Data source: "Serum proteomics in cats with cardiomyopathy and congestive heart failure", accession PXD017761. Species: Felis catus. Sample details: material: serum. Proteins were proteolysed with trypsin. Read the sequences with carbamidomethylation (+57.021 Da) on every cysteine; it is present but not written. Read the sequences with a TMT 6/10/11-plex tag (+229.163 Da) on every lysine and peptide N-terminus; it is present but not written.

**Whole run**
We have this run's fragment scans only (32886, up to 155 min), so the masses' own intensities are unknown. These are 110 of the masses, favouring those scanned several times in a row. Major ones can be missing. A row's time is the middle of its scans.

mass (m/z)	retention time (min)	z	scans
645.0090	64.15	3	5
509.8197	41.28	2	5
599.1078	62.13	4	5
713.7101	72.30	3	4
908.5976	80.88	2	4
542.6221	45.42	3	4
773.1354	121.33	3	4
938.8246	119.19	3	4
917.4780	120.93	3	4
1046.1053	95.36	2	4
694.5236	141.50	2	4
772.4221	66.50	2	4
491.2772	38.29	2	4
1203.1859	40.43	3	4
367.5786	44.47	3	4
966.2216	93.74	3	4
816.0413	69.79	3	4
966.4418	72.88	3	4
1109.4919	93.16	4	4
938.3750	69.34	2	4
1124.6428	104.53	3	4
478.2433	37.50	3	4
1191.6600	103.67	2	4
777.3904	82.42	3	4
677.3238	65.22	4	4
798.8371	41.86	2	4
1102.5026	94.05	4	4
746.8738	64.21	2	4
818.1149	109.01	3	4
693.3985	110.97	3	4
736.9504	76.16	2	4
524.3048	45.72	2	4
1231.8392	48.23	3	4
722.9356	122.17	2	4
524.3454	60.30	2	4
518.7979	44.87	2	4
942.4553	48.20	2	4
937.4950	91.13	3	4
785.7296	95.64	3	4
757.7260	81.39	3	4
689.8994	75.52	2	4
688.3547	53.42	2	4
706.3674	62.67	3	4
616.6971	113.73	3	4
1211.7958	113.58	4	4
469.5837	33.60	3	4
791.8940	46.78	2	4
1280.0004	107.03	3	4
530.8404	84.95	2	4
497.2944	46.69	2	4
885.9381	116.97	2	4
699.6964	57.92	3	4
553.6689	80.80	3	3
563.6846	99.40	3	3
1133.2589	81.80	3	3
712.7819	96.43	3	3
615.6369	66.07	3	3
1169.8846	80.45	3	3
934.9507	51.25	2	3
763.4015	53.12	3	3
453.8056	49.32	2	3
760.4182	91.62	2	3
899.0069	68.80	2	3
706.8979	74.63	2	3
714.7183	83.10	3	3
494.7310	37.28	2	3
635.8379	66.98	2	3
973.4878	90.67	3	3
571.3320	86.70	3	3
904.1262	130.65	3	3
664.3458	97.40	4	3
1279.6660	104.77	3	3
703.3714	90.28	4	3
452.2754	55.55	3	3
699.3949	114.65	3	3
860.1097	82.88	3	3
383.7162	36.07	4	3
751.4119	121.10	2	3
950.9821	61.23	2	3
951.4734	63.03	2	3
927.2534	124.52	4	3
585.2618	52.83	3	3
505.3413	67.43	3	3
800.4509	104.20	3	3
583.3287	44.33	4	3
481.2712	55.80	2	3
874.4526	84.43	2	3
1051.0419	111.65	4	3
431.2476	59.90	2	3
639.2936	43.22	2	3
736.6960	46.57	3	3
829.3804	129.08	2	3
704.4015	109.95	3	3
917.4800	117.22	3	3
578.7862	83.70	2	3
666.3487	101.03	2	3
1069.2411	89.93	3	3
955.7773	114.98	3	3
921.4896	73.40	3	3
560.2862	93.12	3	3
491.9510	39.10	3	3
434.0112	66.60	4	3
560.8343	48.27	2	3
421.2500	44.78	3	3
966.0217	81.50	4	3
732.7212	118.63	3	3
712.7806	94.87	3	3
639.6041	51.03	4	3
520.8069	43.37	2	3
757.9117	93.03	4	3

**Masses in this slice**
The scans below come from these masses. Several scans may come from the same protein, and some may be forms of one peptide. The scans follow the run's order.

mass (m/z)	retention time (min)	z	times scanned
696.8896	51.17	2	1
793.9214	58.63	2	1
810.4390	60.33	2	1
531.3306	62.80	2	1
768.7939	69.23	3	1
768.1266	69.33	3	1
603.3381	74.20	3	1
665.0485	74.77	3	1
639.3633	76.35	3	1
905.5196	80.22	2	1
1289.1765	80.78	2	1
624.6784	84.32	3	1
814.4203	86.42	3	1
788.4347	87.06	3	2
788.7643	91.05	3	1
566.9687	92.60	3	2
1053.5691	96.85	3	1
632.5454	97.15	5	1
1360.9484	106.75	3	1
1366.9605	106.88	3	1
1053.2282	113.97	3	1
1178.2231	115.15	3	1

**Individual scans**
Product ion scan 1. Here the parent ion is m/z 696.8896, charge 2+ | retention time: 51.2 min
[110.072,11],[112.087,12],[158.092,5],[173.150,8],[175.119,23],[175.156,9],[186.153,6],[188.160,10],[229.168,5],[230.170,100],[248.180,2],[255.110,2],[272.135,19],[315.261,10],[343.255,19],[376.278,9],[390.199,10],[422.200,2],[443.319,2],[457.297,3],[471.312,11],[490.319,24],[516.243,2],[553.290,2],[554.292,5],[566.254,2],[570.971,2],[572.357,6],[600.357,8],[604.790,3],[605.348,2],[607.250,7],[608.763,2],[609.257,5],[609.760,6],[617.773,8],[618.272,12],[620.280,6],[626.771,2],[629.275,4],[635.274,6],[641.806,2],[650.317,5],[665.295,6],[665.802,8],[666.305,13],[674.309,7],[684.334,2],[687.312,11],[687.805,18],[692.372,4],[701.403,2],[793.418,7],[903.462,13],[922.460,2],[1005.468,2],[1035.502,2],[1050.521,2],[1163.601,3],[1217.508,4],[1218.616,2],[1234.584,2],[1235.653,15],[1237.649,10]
Annotation:
intact tag: 230.170
a1: 315.261
b1: 343.255
y1: 376.278
a2: 443.319
b2: 471.312
y2: 490.319
a3: 572.357
b3: 600.357
y3: 605.348
y4: 692.372
b4: 701.403
y5: 793.418
b6: 903.462
y6: 922.460
y7: 1050.521
Proposed sequence: LQETSDNK
Confidence: 0.99
Close rivals: -
Source protein: Complement component C9 (C9, A0ABI8A5A3)

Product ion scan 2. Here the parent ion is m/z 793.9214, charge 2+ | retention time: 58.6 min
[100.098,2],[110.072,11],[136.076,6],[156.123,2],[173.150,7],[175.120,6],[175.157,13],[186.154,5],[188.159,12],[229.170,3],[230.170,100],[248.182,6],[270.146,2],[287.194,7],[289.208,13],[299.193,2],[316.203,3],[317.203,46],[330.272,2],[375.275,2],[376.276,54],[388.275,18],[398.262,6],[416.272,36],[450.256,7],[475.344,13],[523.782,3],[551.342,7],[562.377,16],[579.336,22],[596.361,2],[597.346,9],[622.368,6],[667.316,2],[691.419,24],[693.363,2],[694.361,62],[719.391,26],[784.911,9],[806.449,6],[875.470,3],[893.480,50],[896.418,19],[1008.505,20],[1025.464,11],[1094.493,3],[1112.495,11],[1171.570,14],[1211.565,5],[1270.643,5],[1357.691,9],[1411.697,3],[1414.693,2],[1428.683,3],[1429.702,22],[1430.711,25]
Annotation:
immonium Y: 136.076
intact tag: 230.170
a1: 289.208
b1: 317.203
y1: 376.276
a2: 388.275
b2-H2O: 398.262
b2: 416.272
y2: 475.344
a3: 551.342
y3: 562.377
b3: 579.336
y4: 691.419
b4: 694.361
precursor-H2O²⁺: 784.911
y5: 806.449
y6-H2O: 875.470
y6: 893.480
b6: 896.418
y7: 1008.505
b7: 1025.464
b8-H2O: 1094.493
b8: 1112.495
y8: 1171.570
b9: 1211.565
y9: 1270.643
Proposed sequence: SVYN[Deamidated]SDESVK
Confidence: 0.99
Close rivals: -
Source protein: Anaphylatoxin-like domain-containing protein (A0ABI7X0R5)

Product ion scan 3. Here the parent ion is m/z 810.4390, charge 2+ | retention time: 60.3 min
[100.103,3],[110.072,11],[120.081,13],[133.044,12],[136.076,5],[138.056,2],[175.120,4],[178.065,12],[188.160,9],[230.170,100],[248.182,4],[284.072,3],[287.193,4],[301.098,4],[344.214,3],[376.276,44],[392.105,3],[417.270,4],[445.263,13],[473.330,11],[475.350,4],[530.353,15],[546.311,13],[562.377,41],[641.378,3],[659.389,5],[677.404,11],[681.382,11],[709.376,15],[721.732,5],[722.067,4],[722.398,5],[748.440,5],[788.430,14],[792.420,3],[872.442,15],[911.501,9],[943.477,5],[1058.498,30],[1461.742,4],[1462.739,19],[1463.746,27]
Annotation:
immonium Y: 136.076
intact tag: 230.170
b1: 287.193
b2: 344.214
y1: 376.276
a3: 417.270
b3: 445.263
y2: 475.350
b4: 546.311
y3: 562.377
y4-H2O: 659.389
y4: 677.404
a5: 681.382
b5: 709.376
y5: 748.440
b6: 872.442
y6: 911.501
b7: 943.477
b8: 1058.498
Proposed sequence: GGTTYYADSVK
Confidence: 0.99
Close rivals: -
Source protein: IgH variable region (A0A291NGW9)

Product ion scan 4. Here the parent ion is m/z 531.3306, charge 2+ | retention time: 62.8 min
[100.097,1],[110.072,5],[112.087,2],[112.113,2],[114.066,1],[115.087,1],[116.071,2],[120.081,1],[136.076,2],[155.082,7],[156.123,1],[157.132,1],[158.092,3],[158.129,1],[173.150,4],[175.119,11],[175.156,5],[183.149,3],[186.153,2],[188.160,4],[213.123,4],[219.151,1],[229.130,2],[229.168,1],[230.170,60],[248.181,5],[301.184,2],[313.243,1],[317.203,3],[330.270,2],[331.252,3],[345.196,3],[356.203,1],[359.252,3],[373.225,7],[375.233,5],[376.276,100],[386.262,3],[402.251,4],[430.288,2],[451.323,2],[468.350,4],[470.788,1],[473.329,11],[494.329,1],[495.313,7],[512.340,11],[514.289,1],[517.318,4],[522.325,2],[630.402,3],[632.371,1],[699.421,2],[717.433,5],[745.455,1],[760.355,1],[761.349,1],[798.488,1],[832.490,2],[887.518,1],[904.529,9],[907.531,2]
Annotation:
immonium R-NH3: 112.087
y1-NH3: 158.092
y1: 175.119
y2-NH3: 229.130
intact tag: 230.170
b1: 317.203
b2: 430.288
b3: 517.318
precursor-H2O²⁺: 522.325
b4: 630.402
y6: 632.371
b5-H2O: 699.421
b5: 717.433
y7: 745.455
b6-H2O: 798.488
Proposed sequence: SISISVAR
Confidence: 0.90
Close rivals: -
Source protein: Keratin, type II cytoskeletal 1 (KRT1, P04264, Homo sapiens) (or a close relative), a common contaminant

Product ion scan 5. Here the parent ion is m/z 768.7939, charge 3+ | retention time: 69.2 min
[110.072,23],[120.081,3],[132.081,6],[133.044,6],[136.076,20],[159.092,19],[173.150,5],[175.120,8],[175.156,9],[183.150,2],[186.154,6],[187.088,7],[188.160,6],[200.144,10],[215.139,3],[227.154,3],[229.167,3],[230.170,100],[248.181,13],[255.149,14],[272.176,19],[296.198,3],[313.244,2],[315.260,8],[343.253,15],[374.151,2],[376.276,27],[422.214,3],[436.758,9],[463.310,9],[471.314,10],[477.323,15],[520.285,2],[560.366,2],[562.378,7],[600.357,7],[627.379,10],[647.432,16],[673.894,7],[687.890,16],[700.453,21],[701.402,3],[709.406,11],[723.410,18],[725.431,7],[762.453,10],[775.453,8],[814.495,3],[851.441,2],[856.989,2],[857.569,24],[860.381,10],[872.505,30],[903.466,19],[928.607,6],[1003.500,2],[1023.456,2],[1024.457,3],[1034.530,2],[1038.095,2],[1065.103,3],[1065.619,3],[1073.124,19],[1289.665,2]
Annotation:
intact tag: 230.170
a1: 315.260
b1: 343.253
y1: 376.276
b2: 471.314
y2: 477.323
b3: 600.357
y4: 647.432
b8²⁺: 687.890
y9²⁺: 700.453
b4: 701.402
b9²⁺: 723.410
precursor-NH3³⁺: 762.453
b12²⁺: 856.989
y6: 857.569
b6: 903.466
y7: 928.607
Proposed sequence: LQETSDNKAPLGLTK via the M+2 peak
Confidence: 0.99
Close rivals: -
Source protein: Complement component C9 (C9, A0ABI8A5A3)

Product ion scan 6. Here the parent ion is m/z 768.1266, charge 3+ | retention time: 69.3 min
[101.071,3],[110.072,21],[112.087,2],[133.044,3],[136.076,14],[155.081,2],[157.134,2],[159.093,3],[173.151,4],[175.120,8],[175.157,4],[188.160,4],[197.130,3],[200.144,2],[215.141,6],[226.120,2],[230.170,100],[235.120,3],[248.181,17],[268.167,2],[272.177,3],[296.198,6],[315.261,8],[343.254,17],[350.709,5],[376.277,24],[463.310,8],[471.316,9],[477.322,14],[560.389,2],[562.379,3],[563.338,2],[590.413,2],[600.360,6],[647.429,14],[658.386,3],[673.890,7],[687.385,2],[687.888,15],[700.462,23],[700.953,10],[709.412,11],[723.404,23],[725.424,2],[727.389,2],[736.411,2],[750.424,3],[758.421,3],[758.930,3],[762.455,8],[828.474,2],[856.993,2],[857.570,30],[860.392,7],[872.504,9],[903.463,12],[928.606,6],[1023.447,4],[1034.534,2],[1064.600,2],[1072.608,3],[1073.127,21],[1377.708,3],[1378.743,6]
Relative to scan 1, the neutral mass is about 909.59 Da heavier. The peaks in common include scan 1's b1, b2, b3, b6 and y1.
Annotation:
immonium Q: 101.071
intact tag: 230.170
PLG internal: 268.167
a1: 315.261
b1: 343.254
y1: 376.277
b2: 471.316
y2: 477.322
y3: 590.413
b3: 600.360
y4: 647.429
b8²⁺: 687.888
y9²⁺: 700.462
b9²⁺: 723.404
precursor-NH3³⁺: 762.455
b11²⁺: 828.474
b12²⁺: 856.993
y6: 857.570
b6: 903.463
y7: 928.606
Proposed sequence: LQETSDNKAPLGLTK
Confidence: 0.99
Close rivals: -
Source protein: Complement component C9 (C9, A0ABI8A5A3)

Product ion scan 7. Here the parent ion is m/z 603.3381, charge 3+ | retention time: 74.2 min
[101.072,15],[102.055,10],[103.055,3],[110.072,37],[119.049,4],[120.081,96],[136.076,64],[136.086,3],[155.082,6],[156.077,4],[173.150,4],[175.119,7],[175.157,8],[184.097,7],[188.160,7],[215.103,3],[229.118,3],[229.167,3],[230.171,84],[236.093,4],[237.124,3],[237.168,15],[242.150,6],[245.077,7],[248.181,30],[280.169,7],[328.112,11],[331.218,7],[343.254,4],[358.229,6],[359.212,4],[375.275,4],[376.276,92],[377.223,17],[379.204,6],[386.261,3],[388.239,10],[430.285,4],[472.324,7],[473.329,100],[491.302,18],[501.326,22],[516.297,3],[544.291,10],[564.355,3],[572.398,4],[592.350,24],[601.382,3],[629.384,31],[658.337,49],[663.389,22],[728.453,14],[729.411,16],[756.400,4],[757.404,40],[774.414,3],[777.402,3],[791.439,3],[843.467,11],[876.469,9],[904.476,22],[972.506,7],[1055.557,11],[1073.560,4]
Annotation:
immonium Q: 101.072
immonium E: 102.055
immonium F: 120.081
intact tag: 230.171
b1: 358.229
y1: 376.276
y2: 491.302
a3: 516.297
b3: 544.291
y3: 592.350
b4: 658.337
y4: 663.389
a5: 729.411
b5: 757.404
y5-NH3: 774.414
y5: 791.439
b6: 904.476
Proposed sequence: QGENVFLQATDK
Confidence: 0.99
Close rivals: -
Source protein: Adiponectin A (ADIA, A0A3B0IPC1)

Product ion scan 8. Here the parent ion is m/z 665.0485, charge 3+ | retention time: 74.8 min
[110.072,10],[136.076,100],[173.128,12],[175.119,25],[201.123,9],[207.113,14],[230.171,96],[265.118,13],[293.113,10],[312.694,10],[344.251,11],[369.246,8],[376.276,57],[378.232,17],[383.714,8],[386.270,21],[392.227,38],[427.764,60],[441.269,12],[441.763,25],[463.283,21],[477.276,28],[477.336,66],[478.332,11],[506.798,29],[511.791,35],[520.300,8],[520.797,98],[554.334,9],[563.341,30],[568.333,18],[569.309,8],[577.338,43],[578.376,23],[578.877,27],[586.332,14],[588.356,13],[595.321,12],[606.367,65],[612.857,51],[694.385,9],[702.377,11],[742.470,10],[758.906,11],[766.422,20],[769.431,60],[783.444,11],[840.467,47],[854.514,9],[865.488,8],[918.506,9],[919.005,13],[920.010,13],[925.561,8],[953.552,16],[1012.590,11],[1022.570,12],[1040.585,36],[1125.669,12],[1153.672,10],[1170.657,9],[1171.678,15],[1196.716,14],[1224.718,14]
Annotation:
immonium Y: 136.076
SL-CO internal: 173.128
SL internal: 201.123
intact tag: 230.171
YE-CO internal: 265.118
YE internal: 293.113
y1: 376.276
b4-NH3²⁺: 383.714
b1: 386.270
b4²⁺: 392.227
b5²⁺: 441.763
b6²⁺: 477.276
b7-H2O²⁺: 511.791
b7²⁺: 520.797
b8-H2O²⁺: 568.333
b8²⁺: 577.338
y3-H2O: 588.356
y3: 606.367
b9²⁺: 612.857
b10²⁺: 694.385
b11²⁺: 758.906
b4-NH3: 766.422
y4: 769.431
b4: 783.444
y5: 840.467
b5-NH3: 865.488
a6: 925.561
b6: 953.552
a7: 1012.590
b7-H2O: 1022.570
b7: 1040.585
a8: 1125.669
b8: 1153.672
Proposed sequence: RPWNVASLAYETK
Confidence: 0.99
Close rivals: -
Source protein: Complement component C9 (C9, A0ABI8A5A3)

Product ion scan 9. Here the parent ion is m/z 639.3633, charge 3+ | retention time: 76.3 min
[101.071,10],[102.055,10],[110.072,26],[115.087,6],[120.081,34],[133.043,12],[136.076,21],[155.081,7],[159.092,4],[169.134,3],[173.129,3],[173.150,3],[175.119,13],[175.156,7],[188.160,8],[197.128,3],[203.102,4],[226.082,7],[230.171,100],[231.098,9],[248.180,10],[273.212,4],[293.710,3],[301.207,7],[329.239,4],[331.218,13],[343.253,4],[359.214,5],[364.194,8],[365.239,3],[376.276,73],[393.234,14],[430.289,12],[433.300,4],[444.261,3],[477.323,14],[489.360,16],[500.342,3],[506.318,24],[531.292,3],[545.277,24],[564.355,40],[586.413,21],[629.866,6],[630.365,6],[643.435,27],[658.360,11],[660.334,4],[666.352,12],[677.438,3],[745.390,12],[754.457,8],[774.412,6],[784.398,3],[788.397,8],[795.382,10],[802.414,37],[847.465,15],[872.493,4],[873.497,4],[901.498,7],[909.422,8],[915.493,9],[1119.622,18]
Annotation:
immonium Q: 101.071
immonium E: 102.055
intact tag: 230.171
y3²⁺: 293.710
a1: 331.218
b1: 359.214
y1: 376.276
y2: 489.360
b3: 545.277
y3: 586.413
y10²⁺: 629.866
a4: 630.365
y4: 643.435
b4: 658.360
b5: 745.390
b6-H2O: 784.398
b6: 802.414
b7: 915.493
Proposed sequence: EADLSGITEQGPLK
Confidence: 0.99
Close rivals: -
Source protein: Serpin domain-containing protein (SERPINA4, A0ABI7Y024)

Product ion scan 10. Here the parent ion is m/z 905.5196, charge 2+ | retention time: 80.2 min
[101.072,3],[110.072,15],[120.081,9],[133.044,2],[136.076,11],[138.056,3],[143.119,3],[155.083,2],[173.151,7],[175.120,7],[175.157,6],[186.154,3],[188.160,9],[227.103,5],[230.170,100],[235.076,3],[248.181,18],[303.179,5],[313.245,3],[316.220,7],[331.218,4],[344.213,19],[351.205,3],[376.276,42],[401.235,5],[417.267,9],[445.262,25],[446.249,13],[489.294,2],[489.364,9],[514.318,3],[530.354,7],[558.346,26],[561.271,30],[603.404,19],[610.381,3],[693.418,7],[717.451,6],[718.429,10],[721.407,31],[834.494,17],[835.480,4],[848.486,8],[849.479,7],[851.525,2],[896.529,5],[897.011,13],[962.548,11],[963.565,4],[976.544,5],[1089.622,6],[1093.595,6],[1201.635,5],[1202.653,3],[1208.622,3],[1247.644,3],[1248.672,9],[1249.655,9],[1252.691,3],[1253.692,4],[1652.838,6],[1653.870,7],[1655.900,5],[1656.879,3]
Annotation:
immonium Q: 101.072
immonium Y: 136.076
intact tag: 230.170
a1: 316.220
b1: 344.213
y1: 376.276
a2: 417.267
b2: 445.262
y2: 489.364
a3: 530.354
b3: 558.346
y3: 603.404
a4: 693.418
y4: 717.451
b4: 721.407
b5: 834.494
y5: 848.486
precursor-NH3²⁺: 897.011
b6: 962.548
y6: 976.544
y7: 1089.622
b7: 1093.595
y8: 1252.691
Proposed sequence: NTLYLQMNNLK
Confidence: 0.99
Close rivals: -
Source protein: IgH variable region (A0A291NGW9)

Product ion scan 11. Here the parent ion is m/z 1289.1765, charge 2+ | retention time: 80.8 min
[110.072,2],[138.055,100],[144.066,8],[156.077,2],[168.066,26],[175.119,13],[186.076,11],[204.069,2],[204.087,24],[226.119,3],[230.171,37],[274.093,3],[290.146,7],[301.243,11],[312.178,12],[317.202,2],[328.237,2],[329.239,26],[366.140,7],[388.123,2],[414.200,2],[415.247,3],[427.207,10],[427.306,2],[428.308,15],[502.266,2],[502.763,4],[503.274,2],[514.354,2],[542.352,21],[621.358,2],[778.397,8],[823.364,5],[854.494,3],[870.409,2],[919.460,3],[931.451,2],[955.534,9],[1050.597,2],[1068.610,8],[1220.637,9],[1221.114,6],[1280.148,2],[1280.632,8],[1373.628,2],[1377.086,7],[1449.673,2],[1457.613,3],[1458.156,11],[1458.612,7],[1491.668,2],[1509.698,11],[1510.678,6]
Annotation:
immonium H: 110.072
y1: 156.077
intact tag: 230.171
a1: 301.243
y2: 312.178
b1: 329.239
PTNT internal: 414.200
y3: 427.207
b2: 428.308
a3: 514.354
b3: 542.352
y7: 823.364
b6: 854.494
y17²⁺: 919.460
b7: 955.534
b8-H2O: 1050.597
b8: 1068.610
precursor-H2O²⁺: 1280.148
precursor-NH3²⁺: 1280.632
y14-H2O: 1491.668
y14: 1509.698
Proposed sequence: VVNPTNTIPGFLNSAPSPDDRH
Confidence: 0.90
Close rivals: -
Source protein: Serpin domain-containing protein (SERPINA4, A0ABI7Y024)

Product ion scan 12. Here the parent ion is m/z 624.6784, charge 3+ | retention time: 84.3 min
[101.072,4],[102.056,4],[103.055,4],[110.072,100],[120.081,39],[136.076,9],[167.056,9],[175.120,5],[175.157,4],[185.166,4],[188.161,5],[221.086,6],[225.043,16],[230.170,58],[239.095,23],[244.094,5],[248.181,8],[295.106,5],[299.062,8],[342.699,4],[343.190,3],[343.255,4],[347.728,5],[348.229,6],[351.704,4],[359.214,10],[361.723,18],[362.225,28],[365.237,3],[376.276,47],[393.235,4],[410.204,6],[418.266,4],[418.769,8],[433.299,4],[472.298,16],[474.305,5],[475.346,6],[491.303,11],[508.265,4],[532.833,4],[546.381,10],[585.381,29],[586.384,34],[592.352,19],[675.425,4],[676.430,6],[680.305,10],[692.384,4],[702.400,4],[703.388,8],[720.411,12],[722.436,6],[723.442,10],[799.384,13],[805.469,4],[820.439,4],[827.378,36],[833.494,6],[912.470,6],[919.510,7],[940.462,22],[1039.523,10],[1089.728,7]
Annotation:
immonium Q: 101.072
immonium F: 120.081
immonium Y: 136.076
intact tag: 230.170
y4-H2O²⁺: 351.704
a1: 365.237
y1: 376.276
b1: 393.235
y2: 491.303
b2: 508.265
y3: 592.352
b4: 680.305
y4-H2O: 702.400
y4-NH3: 703.388
y4: 720.411
a5: 799.384
b5: 827.378
y5: 833.494
a6: 912.470
b6: 940.462
b7: 1039.523
Proposed sequence: YDN[Deamidated]GFIVIQTDK
Confidence: 0.98
Close rivals: -
Source protein: Anaphylatoxin-like domain-containing protein (A0ABI7X0R5)

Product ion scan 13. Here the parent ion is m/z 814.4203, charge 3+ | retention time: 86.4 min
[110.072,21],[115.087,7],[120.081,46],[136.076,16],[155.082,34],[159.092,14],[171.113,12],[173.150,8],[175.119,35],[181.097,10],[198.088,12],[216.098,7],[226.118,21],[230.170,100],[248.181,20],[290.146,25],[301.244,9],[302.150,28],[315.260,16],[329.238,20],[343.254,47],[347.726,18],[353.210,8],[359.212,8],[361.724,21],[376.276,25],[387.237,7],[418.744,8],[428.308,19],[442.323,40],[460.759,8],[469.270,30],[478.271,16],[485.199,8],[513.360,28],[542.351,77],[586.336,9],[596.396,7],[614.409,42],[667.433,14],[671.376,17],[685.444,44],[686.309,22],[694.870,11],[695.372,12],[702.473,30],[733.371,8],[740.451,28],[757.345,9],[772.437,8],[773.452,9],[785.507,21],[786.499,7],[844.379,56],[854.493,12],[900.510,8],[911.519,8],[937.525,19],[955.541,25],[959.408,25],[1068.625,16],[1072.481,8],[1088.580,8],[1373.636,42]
Against scan 11, the neutral mass is about 136.10 Da lighter. The peaks in common include scan 11's b1, b2, b3, b6, b7 and b8.
Annotation:
immonium F: 120.081
y1: 175.119
intact tag: 230.170
y2: 290.146
a1: 301.244
PGF internal: 302.150
b1: 329.238
b2: 428.308
y4-NH3: 485.199
b3: 542.351
y6: 686.309
b5: 740.451
y7: 757.345
y8: 844.379
b6: 854.493
b7-H2O: 937.525
b7: 955.541
y9: 959.408
b8: 1068.625
y10: 1072.481
y13: 1373.636
Proposed sequence: VVNPTNTIPGFLN[Deamidated]SAPSPDDR
Confidence: 0.99
Close rivals: -
Source protein: Serpin domain-containing protein (SERPINA4, A0ABI7Y024)

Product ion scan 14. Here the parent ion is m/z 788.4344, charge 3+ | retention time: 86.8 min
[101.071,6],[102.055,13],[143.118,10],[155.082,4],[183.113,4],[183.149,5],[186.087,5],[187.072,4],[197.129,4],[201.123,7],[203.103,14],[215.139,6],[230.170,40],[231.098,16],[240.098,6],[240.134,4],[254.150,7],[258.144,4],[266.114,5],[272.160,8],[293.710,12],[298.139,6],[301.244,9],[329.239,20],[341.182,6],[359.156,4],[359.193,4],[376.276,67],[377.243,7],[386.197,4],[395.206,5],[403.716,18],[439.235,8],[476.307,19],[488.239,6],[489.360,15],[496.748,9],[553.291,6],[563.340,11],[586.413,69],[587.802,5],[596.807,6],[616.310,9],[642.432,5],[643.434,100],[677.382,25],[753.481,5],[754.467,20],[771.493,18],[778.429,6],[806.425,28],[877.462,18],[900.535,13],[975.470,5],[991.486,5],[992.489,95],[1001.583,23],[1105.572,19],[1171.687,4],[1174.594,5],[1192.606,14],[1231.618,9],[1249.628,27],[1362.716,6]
Compared with scan 9, this peptide measures about 447.21 Da heavier. Shared peaks include that scan's y1, y2, y3, y3²⁺ and y4. Moved by the same mass: scan 9's b1 to 806.425 (b5 here), b3 to 992.489 (b7 here), b4 to 1105.572 (b8 here), b5 to 1192.606 (b9 here), b6 to 1249.628 (b10 here).
Annotation:
immonium Q: 101.071
immonium E: 102.055
GP internal: 155.082
LS-H2O internal: 183.113
QG internal: 186.087
AD internal: 187.072
IT-H2O internal: 197.129
LS internal: 201.123
TE-CO internal: 203.103
IT internal: 215.139
intact tag: 230.170
TE internal: 231.098
LSG-H2O internal: 240.134
GIT-H2O internal: 254.150
LSG internal: 258.144
GIT internal: 272.160
y3²⁺: 293.710
a1: 301.244
b1: 329.239
TEQ internal: 359.156
SGIT internal: 359.193
y1: 376.276
b2: 476.307
y2: 489.360
b3: 563.340
y3: 586.413
y4: 643.434
b4: 677.382
y5-NH3: 754.467
y5: 771.493
a5: 778.429
b5: 806.425
b6: 877.462
y6: 900.535
b7-NH3: 975.470
b7: 992.489
y7: 1001.583
b8: 1105.572
y9: 1171.687
b9-H2O: 1174.594
b9: 1192.606
b10-H2O: 1231.618
b10: 1249.628
b11: 1362.716
Proposed sequence: VFSNEADLSGITEQGPLK
Confidence: 0.99
Close rivals: -
Source protein: Serpin domain-containing protein (SERPINA4, A0ABI7Y024)

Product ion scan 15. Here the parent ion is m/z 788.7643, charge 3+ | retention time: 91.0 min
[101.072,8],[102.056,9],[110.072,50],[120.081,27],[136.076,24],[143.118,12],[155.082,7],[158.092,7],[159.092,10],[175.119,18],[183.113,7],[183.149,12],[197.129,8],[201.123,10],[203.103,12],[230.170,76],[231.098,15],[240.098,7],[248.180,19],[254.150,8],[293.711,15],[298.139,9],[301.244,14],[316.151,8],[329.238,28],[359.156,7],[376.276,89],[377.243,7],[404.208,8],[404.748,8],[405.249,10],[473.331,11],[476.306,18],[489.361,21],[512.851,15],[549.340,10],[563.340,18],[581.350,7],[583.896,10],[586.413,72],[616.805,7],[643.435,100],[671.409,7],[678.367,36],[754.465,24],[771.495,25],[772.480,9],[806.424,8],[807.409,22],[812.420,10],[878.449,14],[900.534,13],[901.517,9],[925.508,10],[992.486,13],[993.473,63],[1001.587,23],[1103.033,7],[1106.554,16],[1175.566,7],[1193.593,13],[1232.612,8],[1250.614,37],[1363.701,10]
Relative to scan 14, this peptide measures about 0.99 Da heavier. Recurring here: that scan's y1, y2, y3, y3²⁺, y4, y5, y6 and y7. Moved by the same mass: that scan's b4 to 678.367, b5 to 807.409, b6 to 878.449, b7 to 993.473, b8 to 1106.554.
Annotation:
immonium Q: 101.072
immonium E: 102.056
immonium F: 120.081
GP internal: 155.082
LS-H2O internal: 183.113
LS internal: 201.123
TE-CO internal: 203.103
intact tag: 230.170
TE internal: 231.098
y3²⁺: 293.711
DLS-H2O internal: 298.139
a1: 301.244
DLS internal: 316.151
b1: 329.238
TEQ internal: 359.156
y1: 376.276
b2: 476.306
y2: 489.361
b3: 563.340
y3: 586.413
y4: 643.435
b4: 678.367
y5-NH3: 754.465
y5: 771.495
b5: 807.409
b6: 878.449
y6: 900.534
b7: 993.473
y7: 1001.587
b8: 1106.554
b9: 1193.593
b10-H2O: 1232.612
b10: 1250.614
b11: 1363.701
Proposed sequence: VFSN[Deamidated]EADLSGITEQGPLK
Confidence: 0.99
Close rivals: -
Source protein: Serpin domain-containing protein (SERPINA4, A0ABI7Y024)

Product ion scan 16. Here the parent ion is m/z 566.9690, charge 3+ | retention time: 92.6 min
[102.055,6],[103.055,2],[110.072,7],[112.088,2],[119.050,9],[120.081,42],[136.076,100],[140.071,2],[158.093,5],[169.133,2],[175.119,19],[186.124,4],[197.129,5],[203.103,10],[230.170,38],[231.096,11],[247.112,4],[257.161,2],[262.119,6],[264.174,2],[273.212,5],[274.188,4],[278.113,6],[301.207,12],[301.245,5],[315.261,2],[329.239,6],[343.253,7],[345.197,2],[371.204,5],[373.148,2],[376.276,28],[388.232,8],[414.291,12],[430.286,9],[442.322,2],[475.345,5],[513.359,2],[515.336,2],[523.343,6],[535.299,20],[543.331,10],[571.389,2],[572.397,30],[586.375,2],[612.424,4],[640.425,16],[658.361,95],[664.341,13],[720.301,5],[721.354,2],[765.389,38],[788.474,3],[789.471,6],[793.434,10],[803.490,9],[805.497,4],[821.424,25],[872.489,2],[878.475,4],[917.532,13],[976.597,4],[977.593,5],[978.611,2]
Annotation:
immonium E: 102.055
immonium R-NH3: 112.088
immonium F: 120.081
immonium Y: 136.076
y1-NH3: 158.093
y1: 175.119
TE-CO internal: 203.103
intact tag: 230.170
TE internal: 231.096
y2-NH3: 257.161
FN internal: 262.119
a1: 273.212
y2: 274.188
b1: 301.207
y3-NH3: 371.204
y3: 388.232
b2: 414.291
a3: 515.336
y4: 535.299
b3: 543.331
b4: 658.361
y5: 664.341
y6: 765.389
a5: 793.434
b5: 821.424
y7: 878.475
Proposed sequence: ALEDYITEFNVR
Confidence: 0.99
Close rivals: -
Source protein: Complement component C9 (C9, A0ABI8A5A3)
Probable co-eluting peptide: LSPIYNLVPVK [z=3] - y1 376.276, b2 430.286, y2 475.345, y3 572.397, b4 640.425, b5 803.490, b6 917.532

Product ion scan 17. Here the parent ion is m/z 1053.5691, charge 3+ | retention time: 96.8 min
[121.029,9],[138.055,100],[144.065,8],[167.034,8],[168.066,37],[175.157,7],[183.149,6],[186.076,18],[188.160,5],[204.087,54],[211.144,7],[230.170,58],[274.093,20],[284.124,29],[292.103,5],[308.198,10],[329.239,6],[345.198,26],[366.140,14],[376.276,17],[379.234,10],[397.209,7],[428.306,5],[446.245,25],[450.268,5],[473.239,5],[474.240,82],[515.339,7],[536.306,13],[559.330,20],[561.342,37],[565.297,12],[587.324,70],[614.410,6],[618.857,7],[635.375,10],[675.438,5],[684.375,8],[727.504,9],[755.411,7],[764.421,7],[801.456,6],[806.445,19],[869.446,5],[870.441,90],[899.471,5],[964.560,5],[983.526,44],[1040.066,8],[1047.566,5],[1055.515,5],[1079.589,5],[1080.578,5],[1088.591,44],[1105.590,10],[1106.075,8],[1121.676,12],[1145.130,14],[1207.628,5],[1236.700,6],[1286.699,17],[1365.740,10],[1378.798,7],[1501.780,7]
Annotation:
LP-CO internal: 183.149
LP internal: 211.144
intact tag: 230.170
PAD internal: 284.124
LPP internal: 308.198
b1: 345.198
y1: 376.276
PPLA internal: 379.234
LPAD internal: 397.209
a2: 446.245
PPLAA internal: 450.268
b2: 474.240
y2: 536.306
a3: 559.330
y5²⁺: 561.342
PPLAAD internal: 565.297
b3: 587.324
y6²⁺: 618.857
y3: 635.375
b4: 684.375
b5: 755.411
y4: 764.421
y9²⁺: 806.445
b6: 870.441
y11²⁺: 899.471
b7: 983.526
y14²⁺: 1040.066
precursor-H2O³⁺: 1047.566
y15-H2O²⁺: 1079.589
b8: 1080.578
y15²⁺: 1088.591
y5: 1121.676
y16²⁺: 1145.130
y6: 1236.700
y19²⁺: 1286.699
y7: 1365.740
Proposed sequence: DELPADLPPLAADFVEDKEVCK
Confidence: 0.75
Close rivals: -

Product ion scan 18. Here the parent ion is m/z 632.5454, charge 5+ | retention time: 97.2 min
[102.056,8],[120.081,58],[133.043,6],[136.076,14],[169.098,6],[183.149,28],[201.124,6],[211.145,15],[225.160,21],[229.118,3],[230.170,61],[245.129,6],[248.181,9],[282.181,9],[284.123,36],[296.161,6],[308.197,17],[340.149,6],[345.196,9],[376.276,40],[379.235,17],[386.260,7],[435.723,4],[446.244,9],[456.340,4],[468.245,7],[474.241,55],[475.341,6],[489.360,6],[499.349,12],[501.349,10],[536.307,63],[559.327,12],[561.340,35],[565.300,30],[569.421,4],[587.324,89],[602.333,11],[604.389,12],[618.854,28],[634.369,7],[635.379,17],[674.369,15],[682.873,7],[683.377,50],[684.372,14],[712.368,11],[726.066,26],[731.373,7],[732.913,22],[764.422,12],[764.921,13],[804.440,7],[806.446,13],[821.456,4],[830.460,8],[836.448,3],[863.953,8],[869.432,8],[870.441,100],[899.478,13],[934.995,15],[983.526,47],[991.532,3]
Annotation:
immonium E: 102.056
immonium F: 120.081
immonium C(cam): 133.043
PA internal: 169.098
LP-CO internal: 183.149
DL-CO internal: 201.124
LP internal: 211.145
DL internal: 229.118
intact tag: 230.170
LPA internal: 282.181
PAD internal: 284.123
LPP internal: 308.197
b1: 345.196
y1: 376.276
PPLA internal: 379.235
a2: 446.244
PLAAD internal: 468.245
b2: 474.241
y2: 536.307
a3: 559.327
y5²⁺: 561.340
PPLAAD internal: 565.300
b3: 587.324
EDK internal: 602.333
y6²⁺: 618.854
y3: 635.379
y7-H2O²⁺: 674.369
y7²⁺: 683.377
b4: 684.372
y15³⁺: 726.066
y8²⁺: 732.913
y4: 764.422
y9²⁺: 806.446
y10²⁺: 863.953
b6: 870.441
y11²⁺: 899.478
y12²⁺: 934.995
b7: 983.526
y13²⁺: 991.532
Proposed sequence: DELPADLPPLAADFVEDKEVCK
Confidence: 0.75
Close rivals: -

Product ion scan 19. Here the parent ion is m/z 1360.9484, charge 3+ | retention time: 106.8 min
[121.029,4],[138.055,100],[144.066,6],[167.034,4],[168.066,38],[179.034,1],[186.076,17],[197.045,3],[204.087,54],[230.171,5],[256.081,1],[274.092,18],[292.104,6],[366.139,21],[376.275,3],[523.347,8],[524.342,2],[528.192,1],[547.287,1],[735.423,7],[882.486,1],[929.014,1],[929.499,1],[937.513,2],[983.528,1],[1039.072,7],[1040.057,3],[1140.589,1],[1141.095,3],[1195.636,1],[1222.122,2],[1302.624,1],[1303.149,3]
Annotation:
oxonium HexNAc fragment: 138.055
oxonium HexNAc fragment: 144.066
oxonium HexNAc-2H2O: 168.066
oxonium HexNAc-H2O: 186.076
oxonium HexNAc: 204.087
intact tag: 230.171
oxonium NeuAc-H2O: 274.092
oxonium NeuAc: 292.104
oxonium HexHexNAc: 366.139
y1: 376.275
y2: 523.347
oxonium Hex2HexNAc: 528.192
y4: 735.423
y5: 882.486
Y0²⁺: 937.513
y6: 983.528
Y1²⁺: 1039.072
Y2²⁺: 1140.589
Y2²⁺ isotope: 1141.095
Proposed sequence: N[Glycan:HexNAc4Hex5NeuAc2]YTGIITFPDFK via the M+2 peak
Confidence: 0.90
Close rivals: -
Source protein: Anaphylatoxin-like domain-containing protein (A0ABI7X0R5)

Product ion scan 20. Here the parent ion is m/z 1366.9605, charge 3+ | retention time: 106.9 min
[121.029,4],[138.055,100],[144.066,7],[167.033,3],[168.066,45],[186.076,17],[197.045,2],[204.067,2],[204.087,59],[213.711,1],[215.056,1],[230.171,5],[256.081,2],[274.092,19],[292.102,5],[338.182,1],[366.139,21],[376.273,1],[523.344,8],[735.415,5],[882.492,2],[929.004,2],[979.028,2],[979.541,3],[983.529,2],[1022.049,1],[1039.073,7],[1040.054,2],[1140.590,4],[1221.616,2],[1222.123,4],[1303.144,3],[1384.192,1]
Annotation:
oxonium HexNAc fragment: 138.055
oxonium HexNAc fragment: 144.066
oxonium HexNAc-2H2O: 168.066
oxonium HexNAc-H2O: 186.076
oxonium HexNAc: 204.087
intact tag: 230.171
oxonium HexHexNAc: 366.139
y1: 376.273
y2: 523.344
y4: 735.415
y5: 882.492
y6: 983.529
Y1²⁺: 1039.073
Y2²⁺: 1140.590
Y3²⁺: 1221.616
Y3²⁺ isotope: 1222.123
Proposed sequence: NYTGIITFPDFK, glycosylated (about 2223 Da of glycan, composition uncertain), taking the precursor as the M+2 isotope peak
Confidence: 0.90
Close rivals: -
Source protein: Anaphylatoxin-like domain-containing protein (A0ABI7X0R5)

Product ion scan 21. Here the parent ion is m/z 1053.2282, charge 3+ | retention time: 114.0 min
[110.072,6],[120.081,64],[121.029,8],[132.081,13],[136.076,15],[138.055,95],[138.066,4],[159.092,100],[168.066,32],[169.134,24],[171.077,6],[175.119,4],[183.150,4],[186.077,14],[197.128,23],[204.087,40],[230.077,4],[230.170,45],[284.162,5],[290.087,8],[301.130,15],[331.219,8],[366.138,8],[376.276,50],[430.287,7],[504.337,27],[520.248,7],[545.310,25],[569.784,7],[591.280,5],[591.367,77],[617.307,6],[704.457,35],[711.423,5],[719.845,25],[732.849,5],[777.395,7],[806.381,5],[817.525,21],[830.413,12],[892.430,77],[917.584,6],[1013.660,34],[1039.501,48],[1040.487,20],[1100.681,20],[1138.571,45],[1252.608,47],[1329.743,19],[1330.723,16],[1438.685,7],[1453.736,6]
Annotation:
immonium F: 120.081
immonium W: 159.092
PV-CO internal: 169.134
PV internal: 197.128
ND internal: 230.077
intact tag: 230.170
SPV internal: 284.162
b1: 331.219
y1: 376.276
b2: 430.287
y2: 504.337
b3: 545.310
y3: 591.367
y4: 704.457
b5: 777.395
y5: 817.525
b6: 892.430
y7: 1013.660
b7: 1039.501
y8: 1100.681
b8: 1138.571
b9: 1252.608
y10: 1329.743
Proposed sequence: TVDMTDFVNW[Oxidation]ATSLNDSPVLISQK via the M+2 peak
Confidence: 0.85
Close rivals: -
Source protein: Complement component C9 (C9, A0ABI8A5A3)

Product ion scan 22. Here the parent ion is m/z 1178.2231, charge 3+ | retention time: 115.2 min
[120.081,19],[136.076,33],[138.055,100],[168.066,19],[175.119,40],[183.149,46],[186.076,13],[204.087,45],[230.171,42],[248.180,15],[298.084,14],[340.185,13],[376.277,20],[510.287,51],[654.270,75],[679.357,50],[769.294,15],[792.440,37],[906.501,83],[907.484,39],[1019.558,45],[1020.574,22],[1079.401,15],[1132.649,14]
Annotation:
immonium F: 120.081
immonium Y: 136.076
y1: 175.119
intact tag: 230.171
y5: 654.270
b5: 679.357
y6: 769.294
b6: 792.440
b7: 906.501
b8: 1019.558
b9: 1132.649
Proposed sequence: TAGYGINILGM[Oxidation]DPLSTPFDNEFYN[Deamidated]GFCDR via the M+2 peak
Confidence: 0.85
Close rivals: -
Source protein: Complement component C9 (C9, A0ABI8A5A3)

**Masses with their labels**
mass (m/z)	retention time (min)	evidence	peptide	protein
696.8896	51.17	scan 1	LQETSDNK	Complement component C9 (A0ABI8A5A3)
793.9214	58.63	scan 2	SVYN[Deamidated]SDESVK	Anaphylatoxin-like domain-containing protein (A0ABI7X0R5)
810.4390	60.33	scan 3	GGTTYYADSVK	IgH variable region (A0A291NGW9)
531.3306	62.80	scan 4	SISISVAR	KRT1 of Homo sapiens (or a close relative), a contaminant
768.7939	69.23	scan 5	LQETSDNKAPLGLTK via the M+2 peak	Complement component C9 (A0ABI8A5A3)
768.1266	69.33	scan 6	LQETSDNKAPLGLTK	Complement component C9 (A0ABI8A5A3)
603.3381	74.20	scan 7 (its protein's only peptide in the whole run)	QGENVFLQATDK	ADIA (rests on one peptide)
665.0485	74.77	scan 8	RPWNVASLAYETK	Complement component C9 (A0ABI8A5A3)
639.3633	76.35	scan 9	EADLSGITEQGPLK	SERPINA4
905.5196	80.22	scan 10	NTLYLQMNNLK	IgH variable region (A0A291NGW9)
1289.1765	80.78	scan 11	VVNPTNTIPGFLNSAPSPDDRH	SERPINA4
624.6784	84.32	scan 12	YDN[Deamidated]GFIVIQTDK	Anaphylatoxin-like domain-containing protein (A0ABI7X0R5)
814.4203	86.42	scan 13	VVNPTNTIPGFLN[Deamidated]SAPSPDDR	SERPINA4
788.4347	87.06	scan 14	VFSNEADLSGITEQGPLK	SERPINA4
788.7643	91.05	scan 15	VFSN[Deamidated]EADLSGITEQGPLK	SERPINA4
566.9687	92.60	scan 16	ALEDYITEFNVR	Complement component C9 (A0ABI8A5A3)
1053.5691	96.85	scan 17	DELPADLPPLAADFVEDKEVCK (uncertain)	-
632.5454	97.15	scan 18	DELPADLPPLAADFVEDKEVCK (uncertain)	-
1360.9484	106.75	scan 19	N[Glycan:HexNAc4Hex5NeuAc2]YTGIITFPDFK via the M+2 peak	Anaphylatoxin-like domain-containing protein (A0ABI7X0R5)
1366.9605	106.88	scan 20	NYTGIITFPDFK carrying about 2223 Da of N-glycan of unsettled composition, taking the precursor as the M+2 isotope peak	Anaphylatoxin-like domain-containing protein (A0ABI7X0R5)
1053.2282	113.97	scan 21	TVDMTDFVNW[Oxidation]ATSLNDSPVLISQK via the M+2 peak	Complement component C9 (A0ABI8A5A3)
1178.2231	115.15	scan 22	TAGYGINILGM[Oxidation]DPLSTPFDNEFYN[Deamidated]GFCDR via the M+2 peak	Complement component C9 (A0ABI8A5A3)

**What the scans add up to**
- Scans 1, 5, 6, 8, 16, 21 and 22: 6 peptides of Complement component C9 (C9, A0ABI8A5A3). These scans cover residues 155-183, 195-207, 256-270, 454-477 and 502-513 of its 562 residues.
- Scans 2, 12, 19 and 20: 3 peptides of Anaphylatoxin-like domain-containing protein (A0ABI7X0R5). These scans cover residues 157-178 and 214-225 of its 336 residues.
- Scans 3 and 10: 2 peptides of IgH variable region (A0A291NGW9). These scans cover residues 73-83 and 95-105 of its 171 residues.
- Scans 9, 11, 13, 14 and 15: 4 peptides of Serpin domain-containing protein (SERPINA4, A0ABI7Y024). These scans cover residues 402-419 and 479-500 of its 500 residues.